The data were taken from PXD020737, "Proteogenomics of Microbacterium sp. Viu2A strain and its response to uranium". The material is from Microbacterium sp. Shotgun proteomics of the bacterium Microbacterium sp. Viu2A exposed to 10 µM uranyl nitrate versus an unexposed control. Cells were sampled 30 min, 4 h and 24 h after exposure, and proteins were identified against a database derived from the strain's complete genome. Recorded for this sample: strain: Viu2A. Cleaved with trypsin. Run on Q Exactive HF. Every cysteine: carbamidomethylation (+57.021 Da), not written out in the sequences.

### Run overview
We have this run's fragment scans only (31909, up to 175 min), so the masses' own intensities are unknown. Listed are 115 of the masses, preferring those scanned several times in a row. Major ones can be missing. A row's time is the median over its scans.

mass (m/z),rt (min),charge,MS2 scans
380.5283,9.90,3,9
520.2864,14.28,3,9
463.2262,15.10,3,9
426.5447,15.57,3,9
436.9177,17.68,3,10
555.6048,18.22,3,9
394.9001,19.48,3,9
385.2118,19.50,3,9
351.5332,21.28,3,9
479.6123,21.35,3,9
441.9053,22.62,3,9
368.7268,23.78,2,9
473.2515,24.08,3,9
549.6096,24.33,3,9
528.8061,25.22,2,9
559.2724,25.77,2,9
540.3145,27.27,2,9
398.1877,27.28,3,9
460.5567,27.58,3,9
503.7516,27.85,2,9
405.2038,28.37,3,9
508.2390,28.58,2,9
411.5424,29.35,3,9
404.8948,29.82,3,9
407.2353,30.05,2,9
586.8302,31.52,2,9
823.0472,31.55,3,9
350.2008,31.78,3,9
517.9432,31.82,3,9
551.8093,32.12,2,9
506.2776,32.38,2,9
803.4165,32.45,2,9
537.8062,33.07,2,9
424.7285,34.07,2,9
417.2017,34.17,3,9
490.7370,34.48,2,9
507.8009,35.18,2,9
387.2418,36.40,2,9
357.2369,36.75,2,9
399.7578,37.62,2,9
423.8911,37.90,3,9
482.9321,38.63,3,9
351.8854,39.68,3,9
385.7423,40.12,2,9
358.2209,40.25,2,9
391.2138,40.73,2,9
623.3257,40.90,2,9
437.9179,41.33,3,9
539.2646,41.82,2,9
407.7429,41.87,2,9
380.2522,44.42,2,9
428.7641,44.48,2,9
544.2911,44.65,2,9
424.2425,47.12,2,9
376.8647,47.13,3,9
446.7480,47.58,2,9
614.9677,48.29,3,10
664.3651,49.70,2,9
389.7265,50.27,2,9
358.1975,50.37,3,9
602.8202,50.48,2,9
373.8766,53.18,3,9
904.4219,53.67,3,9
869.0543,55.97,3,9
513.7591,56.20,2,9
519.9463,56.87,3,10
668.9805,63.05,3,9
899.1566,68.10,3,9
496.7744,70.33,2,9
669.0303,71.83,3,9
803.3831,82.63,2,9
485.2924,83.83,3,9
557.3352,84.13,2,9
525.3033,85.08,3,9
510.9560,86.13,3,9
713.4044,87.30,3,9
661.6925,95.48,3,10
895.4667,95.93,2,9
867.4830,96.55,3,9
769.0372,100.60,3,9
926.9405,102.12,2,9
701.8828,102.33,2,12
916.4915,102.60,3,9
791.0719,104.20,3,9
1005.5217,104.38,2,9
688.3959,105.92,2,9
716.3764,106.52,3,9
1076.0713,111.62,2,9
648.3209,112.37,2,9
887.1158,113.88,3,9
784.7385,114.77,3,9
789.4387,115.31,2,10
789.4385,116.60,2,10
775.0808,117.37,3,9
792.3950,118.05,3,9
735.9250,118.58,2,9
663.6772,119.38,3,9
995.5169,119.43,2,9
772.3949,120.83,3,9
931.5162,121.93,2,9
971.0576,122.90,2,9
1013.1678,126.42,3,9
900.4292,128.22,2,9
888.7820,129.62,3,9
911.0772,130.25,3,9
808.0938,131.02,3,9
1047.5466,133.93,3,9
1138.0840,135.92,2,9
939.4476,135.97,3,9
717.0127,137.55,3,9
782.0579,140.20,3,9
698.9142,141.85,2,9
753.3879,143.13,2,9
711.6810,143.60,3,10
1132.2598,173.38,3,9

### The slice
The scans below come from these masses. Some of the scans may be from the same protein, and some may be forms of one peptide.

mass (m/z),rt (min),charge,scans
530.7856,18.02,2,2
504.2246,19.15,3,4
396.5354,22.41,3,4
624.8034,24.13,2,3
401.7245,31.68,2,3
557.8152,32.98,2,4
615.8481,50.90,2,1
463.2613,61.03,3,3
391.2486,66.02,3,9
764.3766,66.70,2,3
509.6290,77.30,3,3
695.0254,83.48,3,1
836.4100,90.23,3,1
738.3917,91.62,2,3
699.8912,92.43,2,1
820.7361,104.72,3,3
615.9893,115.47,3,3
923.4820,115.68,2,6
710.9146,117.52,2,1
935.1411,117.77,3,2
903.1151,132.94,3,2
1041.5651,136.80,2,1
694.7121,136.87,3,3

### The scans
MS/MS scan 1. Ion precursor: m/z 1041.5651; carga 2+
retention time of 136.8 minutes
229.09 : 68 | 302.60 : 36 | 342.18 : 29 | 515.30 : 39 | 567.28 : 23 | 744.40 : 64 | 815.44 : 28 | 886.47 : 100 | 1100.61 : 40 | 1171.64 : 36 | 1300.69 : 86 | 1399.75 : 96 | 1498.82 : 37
Possible peptides: {"NGGLLEVVEATIAAGATPATAR": "99%"}
Interpreted peaks:
b3	229.09
b4	342.18
y5	515.30
b6-NH3	567.28
y8	744.40
y9	815.44
y10	886.47
y12	1100.61
y13	1171.64
y14	1300.69
y15	1399.75
y16	1498.82

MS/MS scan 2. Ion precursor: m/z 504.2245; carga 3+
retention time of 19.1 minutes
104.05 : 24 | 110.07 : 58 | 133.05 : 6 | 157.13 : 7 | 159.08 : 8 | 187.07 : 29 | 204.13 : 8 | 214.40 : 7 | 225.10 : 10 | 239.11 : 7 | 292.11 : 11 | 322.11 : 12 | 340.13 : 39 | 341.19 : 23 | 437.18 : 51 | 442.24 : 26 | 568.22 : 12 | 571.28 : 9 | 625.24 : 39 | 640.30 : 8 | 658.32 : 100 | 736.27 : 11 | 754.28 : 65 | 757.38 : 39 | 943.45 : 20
Possible peptides: {"HSDPMGEVSETHGK": "99%"}
Interpreted peaks:
imm. M	104.05
imm. H	110.07
GE-CO internal	159.08
GE internal	187.07
y2	204.13
b2	225.10
TH internal	239.11
b3-H2O	322.11
b3	340.13
y3	341.19
b4	437.18
y4	442.24
b5	568.22
y5	571.28
b6	625.24
y6-H2O	640.30
y6	658.32
b7-H2O	736.27
b7	754.28
y7	757.38
y9	943.45

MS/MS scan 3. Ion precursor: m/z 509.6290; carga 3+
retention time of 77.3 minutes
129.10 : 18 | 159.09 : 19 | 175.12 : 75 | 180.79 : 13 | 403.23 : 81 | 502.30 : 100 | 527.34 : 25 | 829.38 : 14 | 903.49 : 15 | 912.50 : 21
Possible peptides: {"KVWLPSGGSLVIDR": "90%"}
Interpreted peaks:
imm. W	159.09
y1	175.12
y3	403.23
y4	502.30
b4	527.34
y9	903.49
b9	912.50

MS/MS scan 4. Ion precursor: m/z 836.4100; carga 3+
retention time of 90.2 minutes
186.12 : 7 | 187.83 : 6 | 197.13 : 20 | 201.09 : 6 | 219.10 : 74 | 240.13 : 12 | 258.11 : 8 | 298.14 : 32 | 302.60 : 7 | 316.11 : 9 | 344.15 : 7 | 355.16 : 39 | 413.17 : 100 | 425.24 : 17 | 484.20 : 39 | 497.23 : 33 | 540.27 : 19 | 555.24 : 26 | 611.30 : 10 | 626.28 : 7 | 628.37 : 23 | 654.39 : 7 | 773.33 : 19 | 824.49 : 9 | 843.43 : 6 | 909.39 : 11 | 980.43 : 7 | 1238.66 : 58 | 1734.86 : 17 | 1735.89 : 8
Possible peptides: {"GKLSLEPVLDDAPAADAAPAEDAAAE": "60%"}
Interpreted peaks:
b2	186.12
y2-H2O	201.09
y2	219.10
APA internal	240.13
AAD internal	258.11
PAE internal	298.14
AED internal	316.11
LDD internal	344.15
DAPA internal	355.16
PAED internal	413.17
PVLD internal	425.24
PAEDA internal	484.20
PVLDD internal	540.27
PAEDAA internal	555.24
PVLDDA internal	611.30
b6	628.37
y8	773.33
b8	824.49
b12	1238.66

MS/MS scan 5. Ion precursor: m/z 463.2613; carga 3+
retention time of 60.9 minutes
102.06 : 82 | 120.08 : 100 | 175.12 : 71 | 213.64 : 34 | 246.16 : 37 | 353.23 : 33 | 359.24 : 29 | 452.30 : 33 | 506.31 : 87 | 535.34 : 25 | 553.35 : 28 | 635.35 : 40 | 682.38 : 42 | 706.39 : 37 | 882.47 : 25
Possible peptides: {"RPVVTEAEFLAR": "99%"}
Interpreted peaks:
imm. E	102.06
imm. F	120.08
y1	175.12
y2	246.16
b3	353.23
y3	359.24
b4	452.30
y4	506.31
b5-H2O	535.34
b5	553.35
y5	635.35
b6	682.38
y6	706.39
b8	882.47

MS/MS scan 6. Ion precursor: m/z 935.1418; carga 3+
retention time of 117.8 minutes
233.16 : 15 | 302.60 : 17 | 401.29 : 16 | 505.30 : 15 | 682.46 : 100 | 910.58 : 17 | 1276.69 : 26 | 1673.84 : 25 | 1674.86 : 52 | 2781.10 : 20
Possible peptides: {"GYYSGVAALFTPNADGGHDLDAPILIR": "60%"}
Interpreted peaks:
y3	401.29
y6	682.46
y8	910.58
y12	1276.69
y16	1673.84

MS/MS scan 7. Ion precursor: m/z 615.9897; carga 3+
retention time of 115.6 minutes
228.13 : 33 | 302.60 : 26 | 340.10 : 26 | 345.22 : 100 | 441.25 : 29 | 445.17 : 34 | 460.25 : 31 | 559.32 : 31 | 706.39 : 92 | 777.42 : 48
Possible peptides: {"VQNVLPSMEAAFVDIGR": "90%"}
Interpreted peaks:
b2	228.13
y3	345.22
b4	441.25
PSME internal	445.17
y4	460.25
y5	559.32
y6	706.39
y7	777.42

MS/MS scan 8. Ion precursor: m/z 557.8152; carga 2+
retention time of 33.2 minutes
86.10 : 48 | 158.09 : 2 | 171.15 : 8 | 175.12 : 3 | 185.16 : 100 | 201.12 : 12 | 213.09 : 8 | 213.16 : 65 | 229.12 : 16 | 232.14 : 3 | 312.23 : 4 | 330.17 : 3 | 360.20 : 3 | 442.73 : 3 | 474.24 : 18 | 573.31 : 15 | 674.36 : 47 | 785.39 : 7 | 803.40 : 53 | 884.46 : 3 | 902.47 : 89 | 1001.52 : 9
Possible peptides: {"IVVETVNQGR": "99%"}
Interpreted peaks:
imm. L/I	86.10
y1-NH3	158.09
y1	175.12
a2	185.16
TV internal	201.12
b2	213.16
VE internal	229.12
y2	232.14
b3	312.23
VET internal	330.17
y3	360.20
y8-H2O 2+	442.73
y4	474.24
y5	573.31
y6	674.36
y7-H2O	785.39
y7	803.40
y8-H2O	884.46
y8	902.47
y9	1001.52

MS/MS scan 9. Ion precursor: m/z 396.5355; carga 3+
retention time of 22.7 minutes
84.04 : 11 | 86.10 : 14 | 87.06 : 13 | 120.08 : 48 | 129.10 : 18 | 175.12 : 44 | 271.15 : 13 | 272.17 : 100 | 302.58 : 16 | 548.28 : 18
Possible peptides: {"GGRPSANFEPR": "90%"}
Interpreted peaks:
imm. E-H2O	84.04
a2	87.06
imm. F	120.08
y1	175.12
b3	271.15
y2	272.17
y4	548.28

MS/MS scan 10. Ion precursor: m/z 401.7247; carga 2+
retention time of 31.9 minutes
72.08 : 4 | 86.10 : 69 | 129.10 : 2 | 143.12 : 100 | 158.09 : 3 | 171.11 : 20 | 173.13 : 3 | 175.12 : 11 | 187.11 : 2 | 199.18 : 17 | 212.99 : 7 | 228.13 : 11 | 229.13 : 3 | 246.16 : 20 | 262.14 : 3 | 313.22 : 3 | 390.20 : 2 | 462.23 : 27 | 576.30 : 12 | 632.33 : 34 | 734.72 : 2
Possible peptides: {"GLGISEAR": "99%"}
Interpreted peaks:
imm. L/I	86.10
a2	143.12
y1-NH3	158.09
b2	171.11
y1	175.12
b3	228.13
y2-NH3	229.13
y2	246.16
y4	462.23
y6	632.33

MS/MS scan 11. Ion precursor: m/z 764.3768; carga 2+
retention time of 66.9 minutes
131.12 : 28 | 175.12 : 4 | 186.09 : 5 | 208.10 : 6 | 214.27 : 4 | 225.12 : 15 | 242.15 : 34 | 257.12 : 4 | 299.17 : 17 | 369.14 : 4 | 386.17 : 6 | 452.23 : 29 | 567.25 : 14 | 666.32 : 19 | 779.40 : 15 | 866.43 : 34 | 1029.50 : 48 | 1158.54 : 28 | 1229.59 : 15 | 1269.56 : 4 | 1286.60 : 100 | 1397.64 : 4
Possible peptides: {"IQGAEYSLVDYNR": "99%"}
Interpreted peaks:
y1	175.12
QG internal	186.09
b2-NH3	225.12
b2	242.15
QGA internal	257.12
b3	299.17
QGAE internal	386.17
y3	452.23
y4	567.25
y5	666.32
y6	779.40
y7	866.43
y8	1029.50
y9	1158.54
y10	1229.59
y11-NH3	1269.56
y11	1286.60
y12-NH3	1397.64

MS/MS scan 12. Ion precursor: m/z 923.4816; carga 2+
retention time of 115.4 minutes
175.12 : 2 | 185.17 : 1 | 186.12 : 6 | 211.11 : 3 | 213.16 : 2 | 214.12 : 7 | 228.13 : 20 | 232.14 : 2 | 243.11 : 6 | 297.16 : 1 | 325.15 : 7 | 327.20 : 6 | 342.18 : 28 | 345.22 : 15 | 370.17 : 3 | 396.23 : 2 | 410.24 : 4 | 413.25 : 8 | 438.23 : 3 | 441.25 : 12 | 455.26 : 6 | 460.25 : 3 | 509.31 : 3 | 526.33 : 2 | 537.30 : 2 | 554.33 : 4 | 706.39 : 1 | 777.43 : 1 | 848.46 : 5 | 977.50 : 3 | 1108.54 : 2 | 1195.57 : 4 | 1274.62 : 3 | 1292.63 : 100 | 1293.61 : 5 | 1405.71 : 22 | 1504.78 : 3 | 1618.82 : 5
The same neutral mass as scan 7, in a different charge state and at about the same time. The peaks in common include scan 7's b2, b4, y3, y4, y6 and y7.
Possible peptides: {"VQNVLPSMEAAFVDIGR": "99%"}
Interpreted peaks:
y1	175.12
VL-CO internal	185.17
NV-CO internal	186.12
b2-NH3	211.11
VL internal	213.16
NV internal	214.12
b2	228.13
y2	232.14
QN internal	243.11
b3-NH3	325.15
NVL internal	327.20
b3	342.18
y3	345.22
a4	413.25
b4	441.25
QNVL internal	455.26
y4	460.25
a5	526.33
b5-NH3	537.30
b5	554.33
y6	706.39
y7	777.43
y8	848.46
y9	977.50
y10	1108.54
y11	1195.57
y12-H2O	1274.62
y12	1292.63
y13	1405.71
y14	1504.78
y15	1618.82

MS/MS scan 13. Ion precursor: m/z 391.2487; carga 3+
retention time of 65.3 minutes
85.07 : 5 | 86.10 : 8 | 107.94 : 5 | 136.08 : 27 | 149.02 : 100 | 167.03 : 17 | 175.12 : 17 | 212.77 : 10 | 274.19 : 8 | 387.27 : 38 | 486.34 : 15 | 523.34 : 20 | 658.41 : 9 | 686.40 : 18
Possible peptides: {"VRIPGYVLVR": "99%"}
Interpreted peaks:
imm. L/I	86.10
imm. Y	136.08
y1	175.12
y2	274.19
y3	387.27
y4	486.34
b5	523.34
a6	658.41
b6	686.40

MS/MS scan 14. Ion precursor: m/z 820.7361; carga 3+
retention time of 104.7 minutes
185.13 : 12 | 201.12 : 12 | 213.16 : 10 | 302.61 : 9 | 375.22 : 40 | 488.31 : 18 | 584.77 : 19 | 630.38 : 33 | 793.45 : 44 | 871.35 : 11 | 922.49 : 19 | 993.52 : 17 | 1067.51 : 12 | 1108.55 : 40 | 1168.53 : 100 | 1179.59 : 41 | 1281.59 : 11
Possible peptides: {"TPVALHDDGFDIADAEYAAIVEK": "90%"}
Interpreted peaks:
AL internal	185.13
y3	375.22
y4	488.31
b11 2+	584.77
y6	630.38
y7	793.45
y8	922.49
y9	993.52
y10	1108.55
b11	1168.53
y11	1179.59
b12	1281.59

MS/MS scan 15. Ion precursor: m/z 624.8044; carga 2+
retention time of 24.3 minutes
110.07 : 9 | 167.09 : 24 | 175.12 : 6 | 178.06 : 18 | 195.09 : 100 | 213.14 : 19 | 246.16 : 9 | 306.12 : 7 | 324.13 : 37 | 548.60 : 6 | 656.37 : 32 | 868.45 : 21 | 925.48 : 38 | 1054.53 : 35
Possible peptides: {"GHEGPDAPLEAR": "99%"}
Interpreted peaks:
imm. H	110.07
a2	167.09
y1	175.12
b2	195.09
y2	246.16
b3-H2O	306.12
b3	324.13
y6	656.37
y8	868.45
y9	925.48
y10	1054.53

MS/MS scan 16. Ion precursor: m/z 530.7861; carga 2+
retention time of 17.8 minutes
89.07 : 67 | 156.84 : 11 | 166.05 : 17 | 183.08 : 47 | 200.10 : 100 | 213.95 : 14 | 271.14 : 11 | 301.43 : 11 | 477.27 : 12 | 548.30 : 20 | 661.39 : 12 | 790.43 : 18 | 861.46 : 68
Possible peptides: {"AQAELAATASK": "99%"}
Interpreted peaks:
b2-NH3	183.08
b2	200.10
b3	271.14
y5	477.27
y6	548.30
y7	661.39
y8	790.43
y9	861.46

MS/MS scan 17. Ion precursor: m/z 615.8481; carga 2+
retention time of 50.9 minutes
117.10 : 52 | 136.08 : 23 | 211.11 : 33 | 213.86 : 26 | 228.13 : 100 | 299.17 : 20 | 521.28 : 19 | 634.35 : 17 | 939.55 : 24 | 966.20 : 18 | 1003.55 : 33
Possible peptides: {"VQAAGAVIGAVM[+15.9949]K": "90%"}
Interpreted peaks:
b2-NH3	211.11
b2	228.13
b3	299.17
y5	521.28
y6	634.35
y11-CH4SO	939.55
y11	1003.55

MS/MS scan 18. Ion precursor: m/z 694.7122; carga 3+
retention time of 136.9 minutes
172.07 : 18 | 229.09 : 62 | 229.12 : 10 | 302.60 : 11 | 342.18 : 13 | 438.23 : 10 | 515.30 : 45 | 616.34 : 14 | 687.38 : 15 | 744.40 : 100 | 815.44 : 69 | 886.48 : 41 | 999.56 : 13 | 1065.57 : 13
The same neutral mass as scan 1, in a different charge state and at about the same time. Recurring here: scan 1's b3, b4, y5, y8, y9 and y10.
Possible peptides: {"NGGLLEVVEATIAAGATPATAR": "90%"}
Interpreted peaks:
b2	172.07
b3	229.09
b4	342.18
b5-NH3	438.23
y5	515.30
y6	616.34
y7	687.38
y8	744.40
y9	815.44
y10	886.48
y11	999.56
b11-H2O	1065.57

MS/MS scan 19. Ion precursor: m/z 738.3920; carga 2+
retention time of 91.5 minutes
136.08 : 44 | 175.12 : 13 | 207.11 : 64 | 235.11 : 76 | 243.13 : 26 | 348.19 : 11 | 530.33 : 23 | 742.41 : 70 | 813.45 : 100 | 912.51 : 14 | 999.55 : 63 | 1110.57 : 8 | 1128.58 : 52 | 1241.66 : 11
Possible peptides: {"AYLESVAPDLLER": "99%"}
Interpreted peaks:
imm. Y	136.08
y1	175.12
a2	207.11
b2	235.11
LE internal	243.13
b3	348.19
y4	530.33
y6	742.41
y7	813.45
y8	912.51
y9	999.55
y10-H2O	1110.57

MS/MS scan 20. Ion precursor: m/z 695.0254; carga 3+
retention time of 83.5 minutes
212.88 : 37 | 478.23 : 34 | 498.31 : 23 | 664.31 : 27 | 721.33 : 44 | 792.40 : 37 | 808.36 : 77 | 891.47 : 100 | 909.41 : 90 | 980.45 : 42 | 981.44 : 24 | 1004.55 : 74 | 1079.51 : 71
Possible peptides: {"AAVEHGINVLVATSGWSSER": "90%"}
Interpreted peaks:
y4	478.23
y5	664.31
y6	721.33
b8	792.40
y7	808.36
b9	891.47
y8	909.41
y9	980.45
b10	1004.55
y10	1079.51

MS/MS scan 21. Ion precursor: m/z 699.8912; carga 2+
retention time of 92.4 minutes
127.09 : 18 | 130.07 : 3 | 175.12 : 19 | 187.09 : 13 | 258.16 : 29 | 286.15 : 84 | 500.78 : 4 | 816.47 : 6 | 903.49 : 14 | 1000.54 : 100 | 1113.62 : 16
Possible peptides: {"VWLPSGGSLVIDR": "90%"}
Interpreted peaks:
y1	175.12
a2	258.16
b2	286.15
y10 2+	500.78
y8	816.47
y9	903.49
y10	1000.54
y11	1113.62

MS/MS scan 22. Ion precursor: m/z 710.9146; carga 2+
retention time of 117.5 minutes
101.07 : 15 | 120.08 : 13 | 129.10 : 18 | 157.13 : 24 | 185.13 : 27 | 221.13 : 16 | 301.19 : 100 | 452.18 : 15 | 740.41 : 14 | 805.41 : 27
Possible peptides: {"IATFGAFVSLLPGK": "60%"}
Interpreted peaks:
imm. F	120.08
y1-H2O	129.10
a2	157.13
b2	185.13
y3	301.19

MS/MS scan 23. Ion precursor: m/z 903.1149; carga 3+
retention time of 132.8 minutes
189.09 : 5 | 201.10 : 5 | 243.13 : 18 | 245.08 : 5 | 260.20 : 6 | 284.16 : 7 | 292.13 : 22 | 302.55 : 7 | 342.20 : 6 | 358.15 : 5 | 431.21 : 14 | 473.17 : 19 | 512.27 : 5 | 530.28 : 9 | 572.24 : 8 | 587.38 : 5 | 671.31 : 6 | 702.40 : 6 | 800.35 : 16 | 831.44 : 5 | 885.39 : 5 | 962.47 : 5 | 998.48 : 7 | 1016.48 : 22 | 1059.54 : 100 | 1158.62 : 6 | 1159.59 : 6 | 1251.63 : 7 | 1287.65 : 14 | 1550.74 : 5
Possible peptides: {"STLEVEDEIYQIEVPMEDVVEIK": "99%"}
Interpreted peaks:
b2	189.09
LE internal	243.13
ED internal	245.08
y2	260.20
b3-H2O	284.16
YQ internal	292.13
LEV internal	342.20
PME internal	358.15
b4	431.21
PMED internal	473.17
b5-H2O	512.27
b5	530.28
PMEDV internal	572.24
y5	587.38
PMEDVV internal	671.31
y6	702.40
y7	831.44
b8-H2O	885.39
b9-H2O	998.48
b9	1016.48
y9	1059.54
y10	1158.62
y21-NH3 2+	1251.63
y11	1287.65

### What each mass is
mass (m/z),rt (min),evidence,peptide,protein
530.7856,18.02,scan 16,AQAELAATASK,pnp
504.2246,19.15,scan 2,HSDPMGEVSETHGK,anthranilate synthase (A0AAJ5SHN7)
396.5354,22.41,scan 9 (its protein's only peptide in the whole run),GGRPSANFEPR,DEAD/DEAH box helicase (A0AAD3X2T5) (rests on one peptide)
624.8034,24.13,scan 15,GHEGPDAPLEAR,Exodeoxyribonuclease III (A0AAJ5VAL3)
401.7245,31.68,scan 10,GLGISEAR,gatB
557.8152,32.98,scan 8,IVVETVNQGR,mxcB
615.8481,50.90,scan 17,VQAAGAVIGAVM[+15.9949]K,gatB
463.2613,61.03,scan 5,RPVVTEAEFLAR,Ribonuclease E (A0AAD3X5V5)
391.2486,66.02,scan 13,VRIPGYVLVR,nusG
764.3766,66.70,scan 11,IQGAEYSLVDYNR,gatB
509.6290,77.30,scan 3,KVWLPSGGSLVIDR,Ribonuclease E (A0AAD3X5V5)
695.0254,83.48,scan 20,AAVEHGINVLVATSGWSSER,dapB
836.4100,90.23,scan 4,GKLSLEPVLDDAPAADAAPAEDAAAE (uncertain),"pnp, if the peptide is right"
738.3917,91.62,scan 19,AYLESVAPDLLER,Ribonuclease E (A0AAD3X5V5)
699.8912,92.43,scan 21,VWLPSGGSLVIDR,Ribonuclease E (A0AAD3X5V5)
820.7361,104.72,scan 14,TPVALHDDGFDIADAEYAAIVEK,anthranilate synthase (A0AAJ5SHN7)
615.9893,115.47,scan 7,VQNVLPSMEAAFVDIGR,Ribonuclease E (A0AAD3X5V5)
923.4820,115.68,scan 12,VQNVLPSMEAAFVDIGR,Ribonuclease E (A0AAD3X5V5)
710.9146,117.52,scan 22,IATFGAFVSLLPGK (uncertain),"pnp, if the peptide is right"
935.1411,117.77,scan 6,GYYSGVAALFTPNADGGHDLDAPILIR (uncertain),"anthranilate synthase (A0AAJ5SHN7), if the peptide is right"
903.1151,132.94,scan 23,STLEVEDEIYQIEVPMEDVVEIK,nusG
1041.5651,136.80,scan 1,NGGLLEVVEATIAAGATPATAR,gatB
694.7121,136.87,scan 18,NGGLLEVVEATIAAGATPATAR,gatB

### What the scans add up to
- Scans 1, 10, 11, 17 and 18: 4 peptides of Aspartyl/glutamyl-tRNA(Asn/Gln) amidotransferase subunit B (gatB, A0A4Y4B2E5, Microbacterium maritypicum). These scans cover residues 159-171, 208-215, 351-372 and 471-483 of its 504 residues.
- Scans 2 and 14: 2 peptides of anthranilate synthase (PWF71_09905, A0AAJ5SHN7, Microbacterium maritypicum). These scans cover residues 101-123 and 359-372 of its 627 residues. Scan 6 may belong here too.
- Scans 3, 5, 7, 12, 19 and 21: 5 peptides of Ribonuclease E (F6W70_09845, A0AAD3X5V5, Microbacterium maritypicum). These scans cover residues 270-281, 330-346, 521-533 and 560-573 of its 864 residues.
- Scans 13 and 23: 2 peptides of Transcription termination/antitermination protein NusG (nusG, A0AAJ5SHC6, Microbacterium maritypicum). These scans cover residues 180-202 and 212-221 of its 347 residues.